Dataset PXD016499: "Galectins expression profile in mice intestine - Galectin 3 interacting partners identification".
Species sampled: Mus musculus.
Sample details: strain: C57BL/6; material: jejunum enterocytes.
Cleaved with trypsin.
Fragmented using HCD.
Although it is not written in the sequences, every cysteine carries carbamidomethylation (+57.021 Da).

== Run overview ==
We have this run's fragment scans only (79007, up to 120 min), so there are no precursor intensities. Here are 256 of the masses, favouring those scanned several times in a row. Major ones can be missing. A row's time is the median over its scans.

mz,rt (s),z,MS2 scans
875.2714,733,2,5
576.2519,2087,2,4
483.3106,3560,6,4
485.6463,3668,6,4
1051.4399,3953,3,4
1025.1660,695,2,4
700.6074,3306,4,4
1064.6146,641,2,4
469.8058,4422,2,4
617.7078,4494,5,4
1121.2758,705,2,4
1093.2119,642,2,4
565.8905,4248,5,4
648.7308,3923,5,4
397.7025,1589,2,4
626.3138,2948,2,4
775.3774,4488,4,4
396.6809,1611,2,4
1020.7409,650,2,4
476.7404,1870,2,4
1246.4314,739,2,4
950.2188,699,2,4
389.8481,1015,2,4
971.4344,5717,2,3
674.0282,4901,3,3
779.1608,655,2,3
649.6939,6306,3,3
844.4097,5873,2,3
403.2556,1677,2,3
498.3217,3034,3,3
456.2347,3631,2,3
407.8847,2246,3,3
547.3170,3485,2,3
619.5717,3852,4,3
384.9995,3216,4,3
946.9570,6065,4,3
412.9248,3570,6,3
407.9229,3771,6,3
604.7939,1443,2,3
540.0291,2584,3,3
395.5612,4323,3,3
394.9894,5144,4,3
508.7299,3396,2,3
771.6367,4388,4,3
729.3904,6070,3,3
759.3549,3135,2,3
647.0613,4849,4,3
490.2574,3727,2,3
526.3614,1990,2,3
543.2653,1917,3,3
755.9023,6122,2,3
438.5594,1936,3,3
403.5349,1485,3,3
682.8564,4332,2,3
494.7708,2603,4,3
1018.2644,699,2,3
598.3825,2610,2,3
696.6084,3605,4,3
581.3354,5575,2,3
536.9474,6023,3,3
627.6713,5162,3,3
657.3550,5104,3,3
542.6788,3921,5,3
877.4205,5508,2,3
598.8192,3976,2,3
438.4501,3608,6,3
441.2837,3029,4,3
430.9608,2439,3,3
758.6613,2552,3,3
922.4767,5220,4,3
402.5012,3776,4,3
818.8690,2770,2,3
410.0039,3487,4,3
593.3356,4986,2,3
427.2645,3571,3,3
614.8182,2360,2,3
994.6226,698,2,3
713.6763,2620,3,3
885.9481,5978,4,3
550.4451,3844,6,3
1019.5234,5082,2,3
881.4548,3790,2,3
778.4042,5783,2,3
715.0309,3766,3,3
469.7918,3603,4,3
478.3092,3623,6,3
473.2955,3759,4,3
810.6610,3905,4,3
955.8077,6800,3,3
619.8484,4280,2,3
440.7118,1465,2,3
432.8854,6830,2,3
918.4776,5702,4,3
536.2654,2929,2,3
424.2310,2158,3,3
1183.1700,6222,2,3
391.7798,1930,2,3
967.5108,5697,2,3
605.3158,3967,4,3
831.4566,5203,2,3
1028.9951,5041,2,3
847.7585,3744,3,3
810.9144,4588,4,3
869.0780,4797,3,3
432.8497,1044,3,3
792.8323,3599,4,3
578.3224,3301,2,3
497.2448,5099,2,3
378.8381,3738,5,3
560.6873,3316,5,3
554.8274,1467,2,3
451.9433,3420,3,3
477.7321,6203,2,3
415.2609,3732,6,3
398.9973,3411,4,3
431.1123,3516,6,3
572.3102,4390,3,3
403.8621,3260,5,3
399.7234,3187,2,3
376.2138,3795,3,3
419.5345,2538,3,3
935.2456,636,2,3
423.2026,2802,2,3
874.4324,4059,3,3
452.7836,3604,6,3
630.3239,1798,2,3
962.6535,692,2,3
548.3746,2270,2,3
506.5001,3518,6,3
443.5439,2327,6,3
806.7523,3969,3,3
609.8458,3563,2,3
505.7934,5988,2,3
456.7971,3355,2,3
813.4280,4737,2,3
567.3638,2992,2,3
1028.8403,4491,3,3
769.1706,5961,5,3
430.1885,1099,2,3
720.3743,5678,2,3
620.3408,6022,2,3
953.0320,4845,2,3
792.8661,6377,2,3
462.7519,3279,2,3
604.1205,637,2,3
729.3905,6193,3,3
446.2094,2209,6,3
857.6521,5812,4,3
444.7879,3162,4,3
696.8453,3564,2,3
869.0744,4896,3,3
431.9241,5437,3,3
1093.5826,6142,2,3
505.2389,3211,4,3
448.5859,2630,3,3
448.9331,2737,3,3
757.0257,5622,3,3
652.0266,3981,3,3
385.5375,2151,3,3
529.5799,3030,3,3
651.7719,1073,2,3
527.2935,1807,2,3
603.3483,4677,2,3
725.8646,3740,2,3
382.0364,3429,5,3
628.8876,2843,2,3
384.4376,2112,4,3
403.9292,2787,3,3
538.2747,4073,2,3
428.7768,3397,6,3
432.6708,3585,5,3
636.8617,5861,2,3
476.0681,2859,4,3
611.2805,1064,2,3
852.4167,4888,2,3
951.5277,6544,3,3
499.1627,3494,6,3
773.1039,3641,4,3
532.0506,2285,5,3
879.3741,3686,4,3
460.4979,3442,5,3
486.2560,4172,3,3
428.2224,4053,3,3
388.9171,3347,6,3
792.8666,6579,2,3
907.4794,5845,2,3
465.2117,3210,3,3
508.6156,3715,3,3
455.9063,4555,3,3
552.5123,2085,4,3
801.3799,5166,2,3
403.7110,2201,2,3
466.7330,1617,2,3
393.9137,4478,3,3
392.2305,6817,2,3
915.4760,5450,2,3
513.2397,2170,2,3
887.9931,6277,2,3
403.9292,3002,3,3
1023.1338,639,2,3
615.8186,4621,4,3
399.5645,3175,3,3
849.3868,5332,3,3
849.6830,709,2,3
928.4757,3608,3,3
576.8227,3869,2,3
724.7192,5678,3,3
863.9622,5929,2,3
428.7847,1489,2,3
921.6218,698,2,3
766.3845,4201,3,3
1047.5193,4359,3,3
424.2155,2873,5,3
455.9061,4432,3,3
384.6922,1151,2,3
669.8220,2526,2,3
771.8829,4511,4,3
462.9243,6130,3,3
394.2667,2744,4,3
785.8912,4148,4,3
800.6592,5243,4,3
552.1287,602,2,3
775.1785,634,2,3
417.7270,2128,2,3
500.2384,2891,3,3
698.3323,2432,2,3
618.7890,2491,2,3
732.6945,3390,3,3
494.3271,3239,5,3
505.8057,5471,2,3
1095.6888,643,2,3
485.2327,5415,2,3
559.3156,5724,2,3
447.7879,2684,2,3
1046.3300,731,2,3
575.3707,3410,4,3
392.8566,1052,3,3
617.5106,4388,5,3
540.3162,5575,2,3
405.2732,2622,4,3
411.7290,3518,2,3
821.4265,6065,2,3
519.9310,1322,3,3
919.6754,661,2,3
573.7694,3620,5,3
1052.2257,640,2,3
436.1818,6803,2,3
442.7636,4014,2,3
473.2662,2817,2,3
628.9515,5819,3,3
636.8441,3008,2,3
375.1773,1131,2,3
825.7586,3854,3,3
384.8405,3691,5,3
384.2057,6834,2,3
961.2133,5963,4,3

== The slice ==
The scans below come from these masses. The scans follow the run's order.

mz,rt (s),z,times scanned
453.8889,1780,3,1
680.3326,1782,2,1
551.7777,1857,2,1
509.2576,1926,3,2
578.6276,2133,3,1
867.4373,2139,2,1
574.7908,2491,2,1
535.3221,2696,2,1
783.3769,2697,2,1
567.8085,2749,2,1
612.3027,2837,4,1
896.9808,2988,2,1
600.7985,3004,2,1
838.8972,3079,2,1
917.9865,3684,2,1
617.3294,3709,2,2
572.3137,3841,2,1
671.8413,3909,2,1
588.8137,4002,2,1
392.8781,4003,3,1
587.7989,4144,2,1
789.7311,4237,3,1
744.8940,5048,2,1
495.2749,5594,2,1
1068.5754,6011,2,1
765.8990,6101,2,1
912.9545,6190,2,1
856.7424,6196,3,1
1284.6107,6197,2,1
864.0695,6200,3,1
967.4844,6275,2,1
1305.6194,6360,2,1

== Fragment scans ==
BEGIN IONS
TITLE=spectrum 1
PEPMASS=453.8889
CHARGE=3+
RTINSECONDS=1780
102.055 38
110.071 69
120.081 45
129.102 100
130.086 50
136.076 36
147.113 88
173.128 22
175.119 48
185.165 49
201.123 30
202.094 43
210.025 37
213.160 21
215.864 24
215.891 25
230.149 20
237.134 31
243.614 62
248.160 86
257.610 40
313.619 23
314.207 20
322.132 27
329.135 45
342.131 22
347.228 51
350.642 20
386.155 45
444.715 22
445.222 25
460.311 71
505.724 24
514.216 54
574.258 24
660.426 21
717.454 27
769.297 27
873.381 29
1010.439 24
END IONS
Peptide candidates:
  IVHHTSFEMMK (prob. 90%)
Annotated peaks: 129.102 -> y1-H2O+, 147.113 -> y1+, 110.071 -> imm. H, 130.086 -> y1-NH3+, 185.165 -> a2+, 120.081 -> imm. F, 102.055 -> imm. E, 873.381 -> y7+, 574.258 -> y9++, 505.724 -> y8++, 1010.439 -> y8+, 213.160 -> b2+

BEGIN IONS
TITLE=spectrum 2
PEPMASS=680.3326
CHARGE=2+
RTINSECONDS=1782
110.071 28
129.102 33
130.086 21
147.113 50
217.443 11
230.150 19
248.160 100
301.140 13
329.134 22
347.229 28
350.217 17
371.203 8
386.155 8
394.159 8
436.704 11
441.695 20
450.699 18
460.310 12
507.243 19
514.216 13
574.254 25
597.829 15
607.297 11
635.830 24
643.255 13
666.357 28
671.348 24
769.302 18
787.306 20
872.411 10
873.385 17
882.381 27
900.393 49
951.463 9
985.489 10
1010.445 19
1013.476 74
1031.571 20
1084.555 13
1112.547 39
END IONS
The same neutral mass as scan 1, at another charge and at about the same time. The peaks in common include that scan's y1+, y7+, y8+ and y9++.
Peptide candidates:
  IVHHTSFEMMK (prob. 99%)
Annotated peaks: 147.113 -> y1+, 129.102 -> y1-H2O+, 110.071 -> imm. H, 574.254 -> y9++, 130.086 -> y1-NH3+, 1010.445 -> y8+, 873.385 -> y7+, 350.217 -> b3+, 951.463 -> b8+

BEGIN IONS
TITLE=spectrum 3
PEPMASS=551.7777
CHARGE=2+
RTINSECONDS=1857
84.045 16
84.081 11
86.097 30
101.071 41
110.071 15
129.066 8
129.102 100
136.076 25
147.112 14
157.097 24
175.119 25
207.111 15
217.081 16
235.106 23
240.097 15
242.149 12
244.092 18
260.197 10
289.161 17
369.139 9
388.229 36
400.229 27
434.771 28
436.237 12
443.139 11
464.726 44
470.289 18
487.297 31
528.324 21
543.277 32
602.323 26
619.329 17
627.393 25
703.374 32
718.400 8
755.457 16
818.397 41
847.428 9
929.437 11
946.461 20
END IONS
Peptide candidates:
  GVQDTDVVNR (prob. 99%)
Annotated peaks: 129.102 -> a2+, 464.726 -> y8-H2O++, 818.397 -> y7+, 101.071 -> imm. Q, 388.229 -> y3+, 703.374 -> y6+, 487.297 -> y4+, 602.323 -> y5+, 175.119 -> y1+, 157.097 -> b2+, 946.461 -> y8+, 244.092 -> int QD, 289.161 -> y2+, 84.045 -> imm. Q-NH3, 217.081 -> int DT, 929.437 -> y8-NH3+

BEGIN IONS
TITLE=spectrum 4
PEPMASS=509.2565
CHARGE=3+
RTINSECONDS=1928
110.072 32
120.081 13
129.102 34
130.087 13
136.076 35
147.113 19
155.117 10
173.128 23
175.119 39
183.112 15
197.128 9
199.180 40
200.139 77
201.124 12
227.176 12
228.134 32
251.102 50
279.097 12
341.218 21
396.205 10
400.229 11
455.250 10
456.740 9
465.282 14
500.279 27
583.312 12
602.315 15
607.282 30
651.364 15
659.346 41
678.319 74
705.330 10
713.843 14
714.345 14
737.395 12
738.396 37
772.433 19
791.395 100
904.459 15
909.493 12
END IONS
Peptide candidates:
  VNM(ox)NAAHLGGLQER (prob. 99%)
Annotated peaks: 659.346 -> y6+, 175.119 -> y1+, 110.072 -> imm. H, 228.134 -> int LGG, 341.218 -> int LGGL, 772.433 -> y7+, 714.345 -> y13++ isotope, 713.843 -> y13++, 909.493 -> y8+, 583.312 -> y11++, 705.330 -> y13-NH3++, 455.250 -> y8++

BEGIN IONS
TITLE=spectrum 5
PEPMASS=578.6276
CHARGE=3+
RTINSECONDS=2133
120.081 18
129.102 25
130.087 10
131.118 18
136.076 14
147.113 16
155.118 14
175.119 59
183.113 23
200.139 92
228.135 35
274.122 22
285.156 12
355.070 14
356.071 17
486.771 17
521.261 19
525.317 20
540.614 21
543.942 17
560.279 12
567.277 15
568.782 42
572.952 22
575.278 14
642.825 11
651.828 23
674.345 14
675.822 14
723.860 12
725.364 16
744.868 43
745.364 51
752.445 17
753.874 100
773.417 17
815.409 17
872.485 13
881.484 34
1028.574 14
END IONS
Peptide candidates:
  NLGFSAGDREENIRR (prob. 90%)
Annotated peaks: 753.874 -> y13++, 200.139 -> a2+, 175.119 -> y1+, 745.364 -> y13-NH3++, 744.868 -> y13-H2O++, 228.135 -> b2+, 651.828 -> y11++, 572.952 -> parent-NH3+++, 540.614 -> y14+++, 120.081 -> imm. F, 486.771 -> y7++, 725.364 -> y12++, 285.156 -> b3+, 642.825 -> y11-H2O++
Further peaks fit a co-eluting peptide: KGVVVVGVEDR [z=2] - 575.278 -> y5+, 674.345 -> y6+, 773.417 -> y7+, 872.485 -> y8+, 1028.574 -> y10+

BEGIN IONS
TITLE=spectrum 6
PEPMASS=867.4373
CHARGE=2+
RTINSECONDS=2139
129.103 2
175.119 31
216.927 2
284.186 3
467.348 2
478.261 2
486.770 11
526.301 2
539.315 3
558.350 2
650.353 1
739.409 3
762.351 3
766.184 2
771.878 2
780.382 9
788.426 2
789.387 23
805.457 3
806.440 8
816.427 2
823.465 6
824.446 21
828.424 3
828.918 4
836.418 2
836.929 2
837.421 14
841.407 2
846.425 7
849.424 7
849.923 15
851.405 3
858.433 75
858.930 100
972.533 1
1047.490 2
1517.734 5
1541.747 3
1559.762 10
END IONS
Peptide candidates:
  NLGFSAGDREENIRR (prob. 90%)
Annotated peaks: 858.930 -> parent-NH3++, 858.433 -> parent-H2O++, 175.119 -> y1+, 486.770 -> y7++, 1559.762 -> b14+, 780.382 -> b14++, 1541.747 -> b14-H2O+, 762.351 -> b8+, 771.878 -> b14-NH3++, 816.427 -> y6+, 1047.490 -> b10+, 558.350 -> y4+, 478.261 -> y7-NH3++, 972.533 -> y7+

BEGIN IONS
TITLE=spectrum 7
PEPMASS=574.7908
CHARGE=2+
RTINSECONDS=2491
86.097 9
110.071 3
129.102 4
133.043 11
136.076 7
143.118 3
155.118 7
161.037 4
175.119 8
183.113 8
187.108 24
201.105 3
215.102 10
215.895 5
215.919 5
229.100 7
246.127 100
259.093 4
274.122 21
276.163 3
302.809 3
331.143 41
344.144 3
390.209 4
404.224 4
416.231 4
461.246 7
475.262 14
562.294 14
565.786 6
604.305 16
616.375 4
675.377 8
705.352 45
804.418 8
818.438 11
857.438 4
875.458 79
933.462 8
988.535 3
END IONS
Peptide candidates:
  CLGLTEAQTR (prob. 99%)
Annotated peaks: 246.127 -> a2+, 875.458 -> y8+, 705.352 -> y6+, 331.143 -> b3+, 274.122 -> b2+, 604.305 -> y5+, 475.262 -> y4+, 818.438 -> y7+, 133.043 -> a1+, 86.097 -> imm. L/I, 175.119 -> y1+, 565.786 -> parent-H2O++, 404.224 -> y3+, 988.535 -> y9+, 276.163 -> y2+

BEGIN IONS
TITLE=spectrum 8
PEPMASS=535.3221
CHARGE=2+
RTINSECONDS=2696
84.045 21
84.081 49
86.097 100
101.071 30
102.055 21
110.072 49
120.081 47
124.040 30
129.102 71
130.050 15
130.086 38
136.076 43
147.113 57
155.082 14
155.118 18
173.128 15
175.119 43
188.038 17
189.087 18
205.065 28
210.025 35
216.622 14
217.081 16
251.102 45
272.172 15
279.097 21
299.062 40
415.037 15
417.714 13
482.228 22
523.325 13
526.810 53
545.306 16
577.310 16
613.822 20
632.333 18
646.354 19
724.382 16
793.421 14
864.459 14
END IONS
Peptide candidates: no reliable match

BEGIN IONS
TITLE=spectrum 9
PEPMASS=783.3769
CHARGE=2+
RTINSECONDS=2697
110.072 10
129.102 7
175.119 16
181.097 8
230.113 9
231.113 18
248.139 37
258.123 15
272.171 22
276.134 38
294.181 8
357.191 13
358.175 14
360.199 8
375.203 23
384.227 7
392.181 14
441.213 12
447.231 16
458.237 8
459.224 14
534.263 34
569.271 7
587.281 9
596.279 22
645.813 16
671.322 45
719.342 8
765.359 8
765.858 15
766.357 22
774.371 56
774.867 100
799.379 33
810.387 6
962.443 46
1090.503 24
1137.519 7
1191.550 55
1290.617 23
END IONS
Peptide candidates:
  QFVTQYQHSSGQR (prob. 99%)
Annotated peaks: 774.867 -> parent-NH3++, 774.371 -> parent-H2O++, 1191.550 -> y10+, 962.443 -> y8+, 671.322 -> y6+, 276.134 -> b2+, 248.139 -> a2+, 534.263 -> y5+, 799.379 -> y7+, 1090.503 -> y9+, 1290.617 -> y11+, 375.203 -> b3+, 596.279 -> y10++, 645.813 -> y11++, 175.119 -> y1+, 447.231 -> y4+, 258.123 -> b2-H2O+, 459.224 -> b4-NH3+, 358.175 -> b3-NH3+, 357.191 -> b3-H2O+, 110.072 -> imm. H, 230.113 -> int TQ, 587.281 -> b5-NH3+, 360.199 -> y3+, 719.342 -> y12++, 458.237 -> b4-H2O+

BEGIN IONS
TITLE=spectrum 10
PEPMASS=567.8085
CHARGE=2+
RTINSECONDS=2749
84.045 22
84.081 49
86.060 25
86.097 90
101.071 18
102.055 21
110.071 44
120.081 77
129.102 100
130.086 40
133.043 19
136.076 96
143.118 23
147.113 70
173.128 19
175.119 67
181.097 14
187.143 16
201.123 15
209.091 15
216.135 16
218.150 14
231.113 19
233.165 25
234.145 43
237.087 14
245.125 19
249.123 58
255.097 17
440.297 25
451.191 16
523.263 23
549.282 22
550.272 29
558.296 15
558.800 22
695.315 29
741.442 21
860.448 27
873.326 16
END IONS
Peptide candidates:
  LRGLPFGCSK (prob. 99%)
Annotated peaks: 129.102 -> y1-H2O+, 86.097 -> imm. L/I, 120.081 -> imm. F, 147.113 -> y1+, 84.081 -> imm. K-NH3, 234.145 -> y2+, 130.086 -> y1-NH3+, 695.315 -> y6+, 440.297 -> b4+, 558.800 -> parent-H2O++, 741.442 -> b7+, 133.043 -> imm. C(cam), 216.135 -> y2-H2O+, 451.191 -> y4+

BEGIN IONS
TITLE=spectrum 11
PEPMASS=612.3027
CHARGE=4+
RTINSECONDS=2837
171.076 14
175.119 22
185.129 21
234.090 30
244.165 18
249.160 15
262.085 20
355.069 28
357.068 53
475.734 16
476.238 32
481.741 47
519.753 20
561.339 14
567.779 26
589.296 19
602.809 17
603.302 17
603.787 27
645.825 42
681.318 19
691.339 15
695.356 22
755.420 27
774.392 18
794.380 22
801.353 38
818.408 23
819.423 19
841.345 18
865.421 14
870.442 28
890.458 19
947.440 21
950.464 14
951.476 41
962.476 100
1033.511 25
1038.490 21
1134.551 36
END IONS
Peptide candidates: no reliable match

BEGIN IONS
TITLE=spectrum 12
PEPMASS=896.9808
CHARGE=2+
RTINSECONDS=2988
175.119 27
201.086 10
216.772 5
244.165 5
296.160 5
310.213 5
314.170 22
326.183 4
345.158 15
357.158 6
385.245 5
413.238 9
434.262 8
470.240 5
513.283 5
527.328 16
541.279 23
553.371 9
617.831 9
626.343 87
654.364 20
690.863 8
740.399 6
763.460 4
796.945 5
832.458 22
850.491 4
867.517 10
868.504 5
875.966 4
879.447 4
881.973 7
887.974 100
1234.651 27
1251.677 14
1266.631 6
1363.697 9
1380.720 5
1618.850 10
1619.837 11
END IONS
Peptide candidates:
  EALVEPASESPRPALAR (prob. 99%)
Annotated peaks: 887.974 -> parent-H2O++, 626.343 -> y12++, 1234.651 -> y12-NH3+, 175.119 -> y1+, 832.458 -> y16++, 314.170 -> b3+, 527.328 -> y5+, 1251.677 -> y12+, 867.517 -> y8+, 1618.850 -> b16+, 201.086 -> b2+, 413.238 -> b4+, 617.831 -> y12-NH3++, 434.262 -> y8++, 690.863 -> y13++, 1266.631 -> b12+, 740.399 -> y14++, 1380.720 -> y13+, 385.245 -> a4+, 796.945 -> y15++, 296.160 -> b3-H2O+, 763.460 -> y7-NH3+, 850.491 -> y8-NH3+

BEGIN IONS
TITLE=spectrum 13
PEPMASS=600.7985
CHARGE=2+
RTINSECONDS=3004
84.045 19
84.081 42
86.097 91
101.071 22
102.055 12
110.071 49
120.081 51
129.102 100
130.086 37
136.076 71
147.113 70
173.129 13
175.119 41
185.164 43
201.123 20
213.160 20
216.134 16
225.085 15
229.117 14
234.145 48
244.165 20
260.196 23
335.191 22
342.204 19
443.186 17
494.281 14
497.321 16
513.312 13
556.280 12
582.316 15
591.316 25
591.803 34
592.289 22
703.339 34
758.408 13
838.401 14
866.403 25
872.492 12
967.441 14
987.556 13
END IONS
Peptide candidates:
  (ac)-REDIFYTSK (prob. 75%)
Annotated peaks: 129.102 -> y1-H2O+, 86.097 -> imm. L/I, 136.076 -> imm. Y, 147.113 -> y1+, 120.081 -> imm. F, 234.145 -> y2+, 84.081 -> imm. K-NH3, 130.086 -> y1-NH3+, 703.339 -> b5+, 866.403 -> b6+, 335.191 -> y3+, 592.289 -> parent-NH3++, 201.123 -> int DI-CO, 84.045 -> imm. E-H2O, 443.186 -> b3+, 216.134 -> y2-H2O+, 967.441 -> b7+, 229.117 -> int DI, 758.408 -> y6+, 102.055 -> imm. E

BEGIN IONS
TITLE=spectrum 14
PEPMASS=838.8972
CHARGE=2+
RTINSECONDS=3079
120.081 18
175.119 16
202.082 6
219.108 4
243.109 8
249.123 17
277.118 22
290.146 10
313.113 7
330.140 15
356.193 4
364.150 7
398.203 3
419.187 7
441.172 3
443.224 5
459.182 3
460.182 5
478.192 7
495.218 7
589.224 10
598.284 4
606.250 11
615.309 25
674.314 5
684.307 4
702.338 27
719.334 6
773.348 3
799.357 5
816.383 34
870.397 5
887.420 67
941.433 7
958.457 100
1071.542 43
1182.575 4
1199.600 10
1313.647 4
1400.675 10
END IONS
Peptide candidates:
  FESNQLAANSPVEDR (prob. 99%)
Annotated peaks: 958.457 -> y9+, 887.420 -> y8+, 1071.542 -> y10+, 816.383 -> y7+, 702.338 -> y6+, 615.309 -> y5+, 277.118 -> b2+, 120.081 -> imm. F, 249.123 -> a2+, 175.119 -> y1+, 330.140 -> int SNQ, 606.250 -> b5+, 290.146 -> y2+, 1400.675 -> y13+, 1199.600 -> y11+, 589.224 -> b5-NH3+, 243.109 -> int NQ, 419.187 -> y3+, 478.192 -> b4+, 941.433 -> y9-NH3+, 364.150 -> b3+, 719.334 -> b6+, 202.082 -> int SN, 443.224 -> int SNQL, 799.357 -> y7-NH3+, 460.182 -> b4-H2O+, 870.397 -> y8-NH3+, 1313.647 -> y12+, 1182.575 -> y11-NH3+, 356.193 -> int NQL, 598.284 -> y5-NH3+, 459.182 -> int ESNQ, 773.348 -> b7-NH3+, 398.203 -> int NSPV

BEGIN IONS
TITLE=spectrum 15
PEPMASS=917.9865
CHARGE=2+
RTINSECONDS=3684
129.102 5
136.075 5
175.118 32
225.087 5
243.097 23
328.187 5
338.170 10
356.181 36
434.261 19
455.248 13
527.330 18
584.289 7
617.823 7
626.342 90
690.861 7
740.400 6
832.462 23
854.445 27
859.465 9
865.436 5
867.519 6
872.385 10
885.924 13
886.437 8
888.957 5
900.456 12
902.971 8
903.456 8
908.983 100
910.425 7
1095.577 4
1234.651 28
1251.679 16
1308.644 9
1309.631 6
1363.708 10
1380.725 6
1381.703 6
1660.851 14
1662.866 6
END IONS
Relative to scan 12, the neutral mass is about 42.01 Da heavier. Recurring here: scan 12's y8+, y8++, y12+, y12++, y13+, y13++, y14++ and y16++. Moved by the same mass: that scan's b2+ to 243.097, b3+ to 356.181, b4+ to 455.248, b12+ to 1308.644, b16+ to 1660.851.
Peptide candidates:
  (ac)-EALVEPASESPRPALAR (prob. 85%)
Annotated peaks: 908.983 -> parent-H2O++, 626.342 -> y12++, 356.181 -> b3+, 175.118 -> y1+, 1234.651 -> y12-NH3+, 832.462 -> y16++, 243.097 -> b2+, 434.261 -> y8++, 527.330 -> y5+, 1251.679 -> y12+, 1660.851 -> b16+, 455.248 -> b4+, 1363.708 -> y13-NH3+, 338.170 -> b3-H2O+, 1308.644 -> b12+, 584.289 -> b5+, 690.861 -> y13++, 617.823 -> y12-NH3++, 867.519 -> y8+, 740.400 -> y14++, 1380.725 -> y13+, 225.087 -> b2-H2O+, 328.187 -> a3+

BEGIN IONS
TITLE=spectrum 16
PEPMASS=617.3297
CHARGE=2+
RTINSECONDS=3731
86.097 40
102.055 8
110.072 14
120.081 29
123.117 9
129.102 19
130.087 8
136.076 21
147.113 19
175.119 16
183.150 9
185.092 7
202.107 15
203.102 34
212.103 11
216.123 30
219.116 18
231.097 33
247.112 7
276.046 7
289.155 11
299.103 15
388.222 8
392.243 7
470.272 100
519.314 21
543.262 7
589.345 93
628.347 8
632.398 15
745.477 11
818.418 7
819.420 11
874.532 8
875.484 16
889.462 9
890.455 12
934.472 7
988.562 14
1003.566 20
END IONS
Peptide candidates:
  TEEELLGTTLK (prob. 99%)
Annotated peaks: 86.097 -> imm. L/I, 203.102 -> a2+, 231.097 -> b2+, 519.314 -> y5+, 1003.566 -> y9+, 129.102 -> y1-H2O+, 147.113 -> y1+, 632.398 -> y6+, 745.477 -> y7+, 102.055 -> imm. E, 130.087 -> y1-NH3+

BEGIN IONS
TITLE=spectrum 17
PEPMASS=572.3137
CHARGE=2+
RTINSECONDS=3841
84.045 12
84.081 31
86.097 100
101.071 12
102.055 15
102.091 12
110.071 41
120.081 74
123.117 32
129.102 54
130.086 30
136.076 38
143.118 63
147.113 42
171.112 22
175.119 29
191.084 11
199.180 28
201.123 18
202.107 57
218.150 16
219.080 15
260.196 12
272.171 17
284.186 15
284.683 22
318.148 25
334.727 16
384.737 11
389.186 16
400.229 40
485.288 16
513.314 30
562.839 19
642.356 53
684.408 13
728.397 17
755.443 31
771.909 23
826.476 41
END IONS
Peptide candidates:
  GLM(ox)ALELPQR (prob. 99%)
Annotated peaks: 86.097 -> imm. L/I, 143.118 -> a2+, 642.356 -> y5+, 826.476 -> y7+, 400.229 -> y3+, 755.443 -> y6+, 513.314 -> y4+, 175.119 -> y1+, 318.148 -> b3+, 171.112 -> b2+, 389.186 -> b4+, 102.055 -> imm. E, 84.045 -> imm. E-H2O, 101.071 -> imm. Q

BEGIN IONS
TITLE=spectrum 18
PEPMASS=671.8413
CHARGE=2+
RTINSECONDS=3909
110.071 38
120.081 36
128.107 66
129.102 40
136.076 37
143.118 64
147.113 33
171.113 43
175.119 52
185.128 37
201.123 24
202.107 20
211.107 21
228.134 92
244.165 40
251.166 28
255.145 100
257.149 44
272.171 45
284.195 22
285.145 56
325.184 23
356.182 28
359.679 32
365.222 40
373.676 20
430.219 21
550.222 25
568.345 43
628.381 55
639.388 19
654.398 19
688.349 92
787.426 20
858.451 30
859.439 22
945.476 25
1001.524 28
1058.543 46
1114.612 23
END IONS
Peptide candidates:
  (ac)-LEAEAVPEVSEK (prob. 65%)
Annotated peaks: 688.349 -> y6+, 128.107 -> a1+, 285.145 -> b2+, 1058.543 -> y10+, 257.149 -> a2+, 129.102 -> y1-H2O+, 147.113 -> y1+, 858.451 -> y8+, 356.182 -> b3+, 787.426 -> y7+

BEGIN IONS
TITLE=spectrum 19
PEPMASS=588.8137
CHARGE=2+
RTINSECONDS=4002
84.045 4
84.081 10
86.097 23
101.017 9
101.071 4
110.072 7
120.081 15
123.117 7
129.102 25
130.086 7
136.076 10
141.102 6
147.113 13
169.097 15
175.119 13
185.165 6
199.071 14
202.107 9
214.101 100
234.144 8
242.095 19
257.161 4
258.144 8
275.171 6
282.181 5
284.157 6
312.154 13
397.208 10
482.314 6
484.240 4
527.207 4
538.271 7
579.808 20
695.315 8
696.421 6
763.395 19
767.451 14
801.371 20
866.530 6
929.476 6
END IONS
Peptide candidates:
  (ac)-LRGLPFGCSK (prob. 35%)
Annotated peaks: 129.102 -> y1-H2O+, 86.097 -> imm. L/I, 579.808 -> parent-H2O++, 120.081 -> imm. F, 147.113 -> y1+, 84.081 -> imm. K-NH3, 234.144 -> y2+, 695.315 -> y6+, 130.086 -> y1-NH3+, 482.314 -> b4+

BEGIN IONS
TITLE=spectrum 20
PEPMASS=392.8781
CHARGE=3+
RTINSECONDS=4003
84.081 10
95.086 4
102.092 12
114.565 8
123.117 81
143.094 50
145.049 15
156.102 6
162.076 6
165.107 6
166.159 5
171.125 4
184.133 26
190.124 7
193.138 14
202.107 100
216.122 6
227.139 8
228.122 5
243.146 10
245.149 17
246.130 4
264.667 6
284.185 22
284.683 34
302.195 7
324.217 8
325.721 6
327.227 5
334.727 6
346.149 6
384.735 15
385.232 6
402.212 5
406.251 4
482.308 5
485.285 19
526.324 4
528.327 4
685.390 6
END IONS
Peptide candidates: no confident match

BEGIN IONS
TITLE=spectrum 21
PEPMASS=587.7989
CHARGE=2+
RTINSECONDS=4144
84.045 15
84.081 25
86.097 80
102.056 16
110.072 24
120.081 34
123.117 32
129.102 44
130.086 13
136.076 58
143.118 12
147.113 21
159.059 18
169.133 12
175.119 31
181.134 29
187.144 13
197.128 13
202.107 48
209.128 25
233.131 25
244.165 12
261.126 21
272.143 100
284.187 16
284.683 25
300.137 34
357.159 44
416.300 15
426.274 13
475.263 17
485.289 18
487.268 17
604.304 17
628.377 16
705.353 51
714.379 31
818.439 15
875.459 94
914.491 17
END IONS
Against scan 7, the neutral mass is about 26.02 Da heavier. The peaks in common include that scan's y1+, y4+, y5+, y6+, y7+ and y8+. Moved by the same mass: that scan's b2+ to 300.137, b3+ to 357.159.
Peptide candidates:
  (+26)-CLGLTEAQTR (prob. 85%)
Annotated peaks: 272.143 -> a2+, 875.459 -> y8+, 86.097 -> imm. L/I, 705.353 -> y6+, 357.159 -> b3+, 300.137 -> b2+, 175.119 -> y1+, 159.059 -> a1+, 604.304 -> y5+, 475.263 -> y4+, 102.056 -> imm. E, 84.045 -> imm. E-H2O, 818.439 -> y7+

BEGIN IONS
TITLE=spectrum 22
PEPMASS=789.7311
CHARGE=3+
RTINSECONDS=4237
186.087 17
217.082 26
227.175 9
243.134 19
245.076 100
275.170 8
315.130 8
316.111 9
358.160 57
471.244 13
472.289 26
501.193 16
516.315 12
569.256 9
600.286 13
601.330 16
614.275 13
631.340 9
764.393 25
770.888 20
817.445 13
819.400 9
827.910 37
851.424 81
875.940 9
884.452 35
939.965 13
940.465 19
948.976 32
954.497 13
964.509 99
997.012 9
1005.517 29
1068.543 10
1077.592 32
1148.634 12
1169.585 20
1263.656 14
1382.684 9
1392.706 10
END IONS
Peptide candidates:
  DEILEINGTNVTNHSVDQLQK (prob. 99%)
Annotated peaks: 245.076 -> b2+, 358.160 -> b3+, 827.910 -> y15++, 948.976 -> y17++, 1005.517 -> y18++, 217.082 -> a2+, 1169.585 -> y10+, 770.888 -> y14++, 243.134 -> int EI, 940.465 -> y17-NH3++, 471.244 -> b4+, 600.286 -> b5+, 954.497 -> y8+, 817.445 -> y7+, 939.965 -> y17-H2O++, 516.315 -> y4+, 1068.543 -> y9+, 631.340 -> y5+, 875.940 -> y16-NH3++, 1382.684 -> y12+, 227.175 -> int IL, 997.012 -> y18-NH3++, 819.400 -> b15++, 275.170 -> y2+

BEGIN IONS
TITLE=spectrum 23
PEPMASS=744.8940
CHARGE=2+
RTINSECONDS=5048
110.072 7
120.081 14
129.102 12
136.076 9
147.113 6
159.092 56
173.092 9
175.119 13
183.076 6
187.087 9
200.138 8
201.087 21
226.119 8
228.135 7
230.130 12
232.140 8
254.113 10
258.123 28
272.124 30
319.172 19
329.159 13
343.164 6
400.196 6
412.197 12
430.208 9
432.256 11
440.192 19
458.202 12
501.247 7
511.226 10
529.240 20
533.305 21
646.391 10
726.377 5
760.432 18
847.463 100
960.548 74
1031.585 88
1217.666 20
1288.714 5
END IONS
Peptide candidates:
  EAAWAISNLTISGR (prob. 99%)
Annotated peaks: 847.463 -> y8+, 1031.585 -> y10+, 960.548 -> y9+, 159.092 -> imm. W, 272.124 -> b3+, 258.123 -> int AW, 533.305 -> y5+, 201.087 -> b2+, 529.240 -> b5+, 1217.666 -> y11+, 440.192 -> b4-H2O+, 319.172 -> y3+, 760.432 -> y7+, 329.159 -> int AAW, 175.119 -> y1+, 230.130 -> int AW-CO, 458.202 -> b4+, 432.256 -> y4+, 511.226 -> b5-H2O+, 646.391 -> y6+, 254.113 -> b3-H2O+, 430.208 -> a4+, 173.092 -> a2+, 200.138 -> int NL-CO, 232.140 -> y2+, 501.247 -> a5+, 228.135 -> int NL, 400.196 -> int AAWA, 183.076 -> b2-H2O+

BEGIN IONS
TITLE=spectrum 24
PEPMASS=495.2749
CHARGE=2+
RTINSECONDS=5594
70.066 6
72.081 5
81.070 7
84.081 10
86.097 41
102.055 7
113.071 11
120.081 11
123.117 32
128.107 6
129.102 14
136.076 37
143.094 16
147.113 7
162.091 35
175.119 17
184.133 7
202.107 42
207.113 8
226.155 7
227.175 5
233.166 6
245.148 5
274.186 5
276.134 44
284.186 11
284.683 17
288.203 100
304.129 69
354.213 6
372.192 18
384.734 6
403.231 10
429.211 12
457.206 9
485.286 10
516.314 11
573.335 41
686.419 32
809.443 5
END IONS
Peptide candidates:
  (+26)-YNLGLDLR (prob. 85%)
Annotated peaks: 288.203 -> y2+, 304.129 -> b2+, 276.134 -> a2+, 86.097 -> imm. L/I, 573.335 -> y5+, 136.076 -> imm. Y, 162.091 -> a1+, 686.419 -> y6+, 175.119 -> y1+, 516.314 -> y4+, 403.231 -> y3+, 457.206 -> b4-NH3+

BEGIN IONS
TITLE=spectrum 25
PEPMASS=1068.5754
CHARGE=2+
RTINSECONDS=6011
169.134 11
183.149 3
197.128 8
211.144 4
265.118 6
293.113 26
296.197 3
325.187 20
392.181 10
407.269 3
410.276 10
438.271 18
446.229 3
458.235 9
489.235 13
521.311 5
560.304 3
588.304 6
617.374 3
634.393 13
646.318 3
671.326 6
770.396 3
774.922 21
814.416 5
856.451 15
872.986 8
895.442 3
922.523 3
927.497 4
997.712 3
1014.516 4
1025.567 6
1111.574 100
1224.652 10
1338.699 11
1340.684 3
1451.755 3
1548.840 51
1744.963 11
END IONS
Peptide candidates:
  YEVPVPLNIPSAPLSTPEGR (prob. 99%)
Annotated peaks: 1111.574 -> y11+, 1548.840 -> y15+, 293.113 -> b2+, 774.922 -> y15++, 325.187 -> int PLN, 438.271 -> int PLNI, 856.451 -> y8+, 489.235 -> b4+, 634.393 -> int PVPLNI, 1338.699 -> y13+, 1744.963 -> y17+, 169.134 -> int VP-CO, 392.181 -> b3+, 1224.652 -> y12+, 458.235 -> y4+, 872.986 -> y17++, 197.128 -> int VP, 588.304 -> b5+, 1025.567 -> b9+, 265.118 -> a2+, 521.311 -> int PVPLN, 211.144 -> int PL, 1014.516 -> y10+, 927.497 -> y9+, 922.523 -> y18++, 560.304 -> a5+, 296.197 -> int VPV, 646.318 -> y6+, 407.269 -> int PVPL, 183.149 -> int PL-CO

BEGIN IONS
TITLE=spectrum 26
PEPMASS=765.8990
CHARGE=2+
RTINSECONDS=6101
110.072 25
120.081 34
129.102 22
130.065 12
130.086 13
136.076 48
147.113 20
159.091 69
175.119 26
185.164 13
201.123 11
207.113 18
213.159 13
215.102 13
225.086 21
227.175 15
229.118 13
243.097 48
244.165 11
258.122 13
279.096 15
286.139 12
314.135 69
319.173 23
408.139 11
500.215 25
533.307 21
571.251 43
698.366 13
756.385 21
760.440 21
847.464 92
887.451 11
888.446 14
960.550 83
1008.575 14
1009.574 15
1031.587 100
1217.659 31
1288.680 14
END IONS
Against scan 23, the neutral mass is about 42.01 Da heavier. Recurring here: that scan's y1+, y3+, y5+, y7+, y8+, y9+, y10+ and y11+. Moved by the same mass: scan 23's b2+ to 243.097, b3+ to 314.135, b4+ to 500.215, b5+ to 571.251.
Peptide candidates:
  (ac)-EAAWAISNLTISGR (prob. 90%)
Annotated peaks: 1031.587 -> y10+, 847.464 -> y8+, 960.550 -> y9+, 314.135 -> b3+, 159.091 -> imm. W, 243.097 -> b2+, 571.251 -> b5+, 1217.659 -> y11+, 175.119 -> y1+, 500.215 -> b4+, 319.173 -> y3+, 533.307 -> y5+, 760.440 -> y7+, 225.086 -> b2-H2O+, 258.122 -> int AW, 215.102 -> a2+, 286.139 -> a3+, 201.123 -> int IS

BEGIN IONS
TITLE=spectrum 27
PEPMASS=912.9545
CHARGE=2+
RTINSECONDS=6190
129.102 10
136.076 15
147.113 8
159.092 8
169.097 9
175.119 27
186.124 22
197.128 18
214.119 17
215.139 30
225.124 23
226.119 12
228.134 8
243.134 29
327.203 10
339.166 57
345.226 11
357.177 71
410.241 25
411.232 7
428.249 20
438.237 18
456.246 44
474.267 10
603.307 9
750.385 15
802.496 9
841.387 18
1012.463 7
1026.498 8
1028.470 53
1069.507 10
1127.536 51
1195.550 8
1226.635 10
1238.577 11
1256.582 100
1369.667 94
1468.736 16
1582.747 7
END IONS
Peptide candidates:
  ELNVIEVDYFEEAVR (prob. 99%)
Annotated peaks: 1256.582 -> y10+, 1369.667 -> y11+, 357.177 -> b3+, 339.166 -> b3-H2O+, 1028.470 -> y8+, 1127.536 -> y9+, 456.246 -> b4+, 215.139 -> a2+, 243.134 -> b2+, 175.119 -> y1+, 225.124 -> b2-H2O+, 186.124 -> int NV-CO, 428.249 -> a4+, 438.237 -> b4-H2O+, 214.119 -> int NV, 1468.736 -> y12+, 136.076 -> imm. Y, 750.385 -> y6+, 345.226 -> y3+, 1238.577 -> y10-H2O+, 474.267 -> y4+, 327.203 -> int LNV, 603.307 -> y5+, 228.134 -> int LN

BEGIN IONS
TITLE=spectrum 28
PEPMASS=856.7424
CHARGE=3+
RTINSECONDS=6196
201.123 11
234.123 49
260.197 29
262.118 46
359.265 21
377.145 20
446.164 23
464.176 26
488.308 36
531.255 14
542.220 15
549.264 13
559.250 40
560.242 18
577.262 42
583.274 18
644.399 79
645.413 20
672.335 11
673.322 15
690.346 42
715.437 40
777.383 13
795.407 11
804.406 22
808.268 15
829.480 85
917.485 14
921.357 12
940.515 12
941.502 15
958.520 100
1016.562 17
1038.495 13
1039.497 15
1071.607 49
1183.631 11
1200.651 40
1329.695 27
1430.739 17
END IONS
Peptide candidates:
  NFDSLISSNCTEELENAGVEVLK (prob. 99%)
Annotated peaks: 958.520 -> y9+, 829.480 -> y8+, 644.399 -> y6+, 234.123 -> a2+, 1071.607 -> y10+, 262.118 -> b2+, 577.262 -> b5+, 690.346 -> b6+, 559.250 -> b5-H2O+, 715.437 -> y7+, 1200.651 -> y11+, 488.308 -> y4+, 260.197 -> y2+, 1329.695 -> y12+, 464.176 -> b4+, 446.164 -> b4-H2O+, 359.265 -> y3+, 377.145 -> b3+, 560.242 -> b5-NH3+, 1430.739 -> y13+, 941.502 -> y9-NH3+, 673.322 -> b6-NH3+, 549.264 -> a5+, 777.383 -> b7+, 940.515 -> y9-H2O+, 1183.631 -> y11-NH3+, 672.335 -> b6-H2O+, 201.123 -> int SL

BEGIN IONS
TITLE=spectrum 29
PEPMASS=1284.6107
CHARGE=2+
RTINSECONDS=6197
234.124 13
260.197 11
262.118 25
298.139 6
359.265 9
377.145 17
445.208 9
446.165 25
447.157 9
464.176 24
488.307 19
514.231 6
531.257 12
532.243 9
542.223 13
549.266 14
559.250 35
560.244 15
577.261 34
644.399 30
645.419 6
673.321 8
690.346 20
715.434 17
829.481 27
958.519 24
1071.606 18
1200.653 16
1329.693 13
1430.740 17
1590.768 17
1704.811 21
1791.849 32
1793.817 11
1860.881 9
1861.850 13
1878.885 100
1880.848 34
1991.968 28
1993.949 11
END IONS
The same neutral mass as scan 28, in a different charge state and at about the same time. The peaks in common include that scan's y6+, y7+, y8+, y9+, y10+, y11+, y12+ and y13+.
Peptide candidates:
  NFDSLISSNCTEELENAGVEVLK (prob. 99%)
Annotated peaks: 1878.885 -> y17+, 559.250 -> b5-H2O+, 577.261 -> b5+, 1791.849 -> y16+, 644.399 -> y6+, 1991.968 -> y18+, 829.481 -> y8+, 262.118 -> b2+, 446.165 -> b4-H2O+, 958.519 -> y9+, 464.176 -> b4+, 1704.811 -> y15+, 690.346 -> b6+, 488.307 -> y4+, 1071.606 -> y10+, 1590.768 -> y14+, 1430.740 -> y13+, 715.434 -> y7+, 377.145 -> b3+, 1200.653 -> y11+, 549.266 -> a5+, 1861.850 -> y17-NH3+, 234.124 -> a2+, 1329.693 -> y12+, 260.197 -> y2+, 359.265 -> y3+, 673.321 -> b6-NH3+

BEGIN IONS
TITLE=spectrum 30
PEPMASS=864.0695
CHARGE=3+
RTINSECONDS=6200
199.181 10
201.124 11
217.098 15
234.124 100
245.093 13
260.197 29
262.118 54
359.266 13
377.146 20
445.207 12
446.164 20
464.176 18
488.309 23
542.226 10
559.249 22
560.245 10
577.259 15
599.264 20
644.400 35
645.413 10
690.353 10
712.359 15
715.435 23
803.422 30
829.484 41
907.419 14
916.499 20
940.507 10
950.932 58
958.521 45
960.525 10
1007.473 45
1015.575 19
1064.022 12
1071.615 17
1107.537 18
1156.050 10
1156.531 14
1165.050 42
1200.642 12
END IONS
Against scan 29, the neutral mass is about 21.98 Da heavier. Shared peaks include scan 29's y3+, y4+, y6+, y7+, y8+, y9+, y10+ and y11+.
Peptide candidates:
  NFDSLISSNCTEELENAGVEVLK and a sodium ion in place of a proton (+21.982 Da), position not fixed by the fragments (prob. 90%)
Annotated peaks: 234.124 -> a2+, 950.932 -> y17++, 262.118 -> b2+, 958.521 -> y9+, 1007.473 -> y18++, 1165.050 -> y21++, 829.484 -> y8+, 644.400 -> y6+, 260.197 -> y2+, 488.309 -> y4+, 715.435 -> y7+, 559.249 -> b5-H2O+, 377.146 -> b3+, 446.164 -> b4-H2O+, 464.176 -> b4+, 1107.537 -> y20++, 1071.615 -> y10+, 577.259 -> b5+, 907.419 -> y16++, 1156.531 -> y21-NH3++, 245.093 -> b2-NH3+, 359.266 -> y3+, 1200.642 -> y11+, 1064.022 -> y19++, 201.124 -> int SL, 1156.050 -> y21-H2O++, 690.353 -> b6+, 940.507 -> y9-H2O+

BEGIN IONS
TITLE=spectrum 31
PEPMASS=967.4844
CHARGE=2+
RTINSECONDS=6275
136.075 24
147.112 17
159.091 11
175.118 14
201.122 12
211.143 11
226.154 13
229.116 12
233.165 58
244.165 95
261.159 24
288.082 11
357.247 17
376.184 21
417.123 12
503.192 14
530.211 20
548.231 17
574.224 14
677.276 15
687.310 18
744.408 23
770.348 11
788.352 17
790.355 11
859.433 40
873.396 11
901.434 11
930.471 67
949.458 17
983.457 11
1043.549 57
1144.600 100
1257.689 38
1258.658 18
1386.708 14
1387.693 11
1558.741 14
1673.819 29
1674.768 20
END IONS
Peptide candidates:
  FLDGDELTLADCNLLPK (prob. 99%)
Annotated peaks: 1144.600 -> y10+, 244.165 -> y2+, 930.471 -> y8+, 233.165 -> a2+, 1043.549 -> y9+, 859.433 -> y7+, 1257.689 -> y11+, 1673.819 -> y15+, 261.159 -> b2+, 744.408 -> y6+, 376.184 -> b3+, 147.112 -> y1+, 548.231 -> b5+, 357.247 -> y3+, 677.276 -> b6+, 503.192 -> int DCNL, 1386.708 -> y12+, 226.154 -> y2-H2O+, 417.123 -> int DGDE, 229.116 -> int LD, 201.122 -> int LD-CO, 211.143 -> int LP, 873.396 -> b8-H2O+, 790.355 -> b7+, 288.082 -> int DGD

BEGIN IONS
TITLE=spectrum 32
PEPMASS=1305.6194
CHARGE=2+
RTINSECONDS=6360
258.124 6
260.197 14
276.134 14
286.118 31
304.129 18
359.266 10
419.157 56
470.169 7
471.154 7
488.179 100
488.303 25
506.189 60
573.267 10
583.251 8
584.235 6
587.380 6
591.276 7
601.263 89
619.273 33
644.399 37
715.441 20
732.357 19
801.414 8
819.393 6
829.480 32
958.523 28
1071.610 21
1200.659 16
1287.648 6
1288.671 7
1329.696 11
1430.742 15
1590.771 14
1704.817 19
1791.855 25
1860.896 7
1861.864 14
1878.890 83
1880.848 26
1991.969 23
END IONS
Against scan 29, this peptide measures about 42.02 Da heavier. The peaks in common include scan 29's y11+, y12+, y13+, y14+, y15+, y16+, y17+ and y18+. Shifted by that mass: scan 29's b2+ to 304.129, b3+ to 419.157, b4+ to 506.189, b5+ to 619.273, b6+ to 732.357.
Peptide candidates:
  (ac)-NFDSLISSNCTEELENAGVEVLK (prob. 90%)
Annotated peaks: 488.179 -> b4-H2O+, 601.263 -> b5-H2O+, 1878.890 -> y17+, 506.189 -> b4+, 419.157 -> b3+, 644.399 -> y6+, 619.273 -> b5+, 829.480 -> y8+, 286.118 -> b2-H2O+, 958.523 -> y9+, 1791.855 -> y16+, 488.303 -> y4+, 1991.969 -> y18+, 1071.610 -> y10+, 715.441 -> y7+, 732.357 -> b6+, 1704.817 -> y15+, 304.129 -> b2+, 1200.659 -> y11+, 1430.742 -> y13+, 1590.771 -> y14+, 276.134 -> a2+, 1861.864 -> y17-NH3+, 260.197 -> y2+, 1329.696 -> y12+, 359.266 -> y3+, 591.276 -> a5+, 819.393 -> b7+, 587.380 -> y5+

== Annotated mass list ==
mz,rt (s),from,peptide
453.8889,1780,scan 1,IVHHTSFEMMK
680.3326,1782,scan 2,IVHHTSFEMMK
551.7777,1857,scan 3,GVQDTDVVNR
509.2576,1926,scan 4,VNM(ox)NAAHLGGLQER
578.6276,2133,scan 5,NLGFSAGDREENIRR
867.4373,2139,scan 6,NLGFSAGDREENIRR
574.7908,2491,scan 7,CLGLTEAQTR
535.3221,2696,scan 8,unknown
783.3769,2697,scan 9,QFVTQYQHSSGQR
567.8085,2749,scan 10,LRGLPFGCSK
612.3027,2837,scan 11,unknown
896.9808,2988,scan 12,EALVEPASESPRPALAR
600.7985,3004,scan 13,(ac)-REDIFYTSK (uncertain)
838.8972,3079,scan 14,FESNQLAANSPVEDR
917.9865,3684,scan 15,(ac)-EALVEPASESPRPALAR
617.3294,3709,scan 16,TEEELLGTTLK
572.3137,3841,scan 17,GLM(ox)ALELPQR
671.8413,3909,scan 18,(ac)-LEAEAVPEVSEK (uncertain)
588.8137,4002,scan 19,(ac)-LRGLPFGCSK (only a guess)
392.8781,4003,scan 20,unknown
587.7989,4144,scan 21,(+26)-CLGLTEAQTR
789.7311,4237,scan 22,DEILEINGTNVTNHSVDQLQK
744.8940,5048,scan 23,EAAWAISNLTISGR
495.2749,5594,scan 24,(+26)-YNLGLDLR
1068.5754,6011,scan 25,YEVPVPLNIPSAPLSTPEGR
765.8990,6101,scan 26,(ac)-EAAWAISNLTISGR
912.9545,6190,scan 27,ELNVIEVDYFEEAVR
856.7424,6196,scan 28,NFDSLISSNCTEELENAGVEVLK
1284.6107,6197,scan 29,NFDSLISSNCTEELENAGVEVLK
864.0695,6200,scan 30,"NFDSLISSNCTEELENAGVEVLK and a sodium ion in place of a proton (+21.982 Da), position not fixed by the fragments"
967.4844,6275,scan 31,FLDGDELTLADCNLLPK
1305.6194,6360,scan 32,(ac)-NFDSLISSNCTEELENAGVEVLK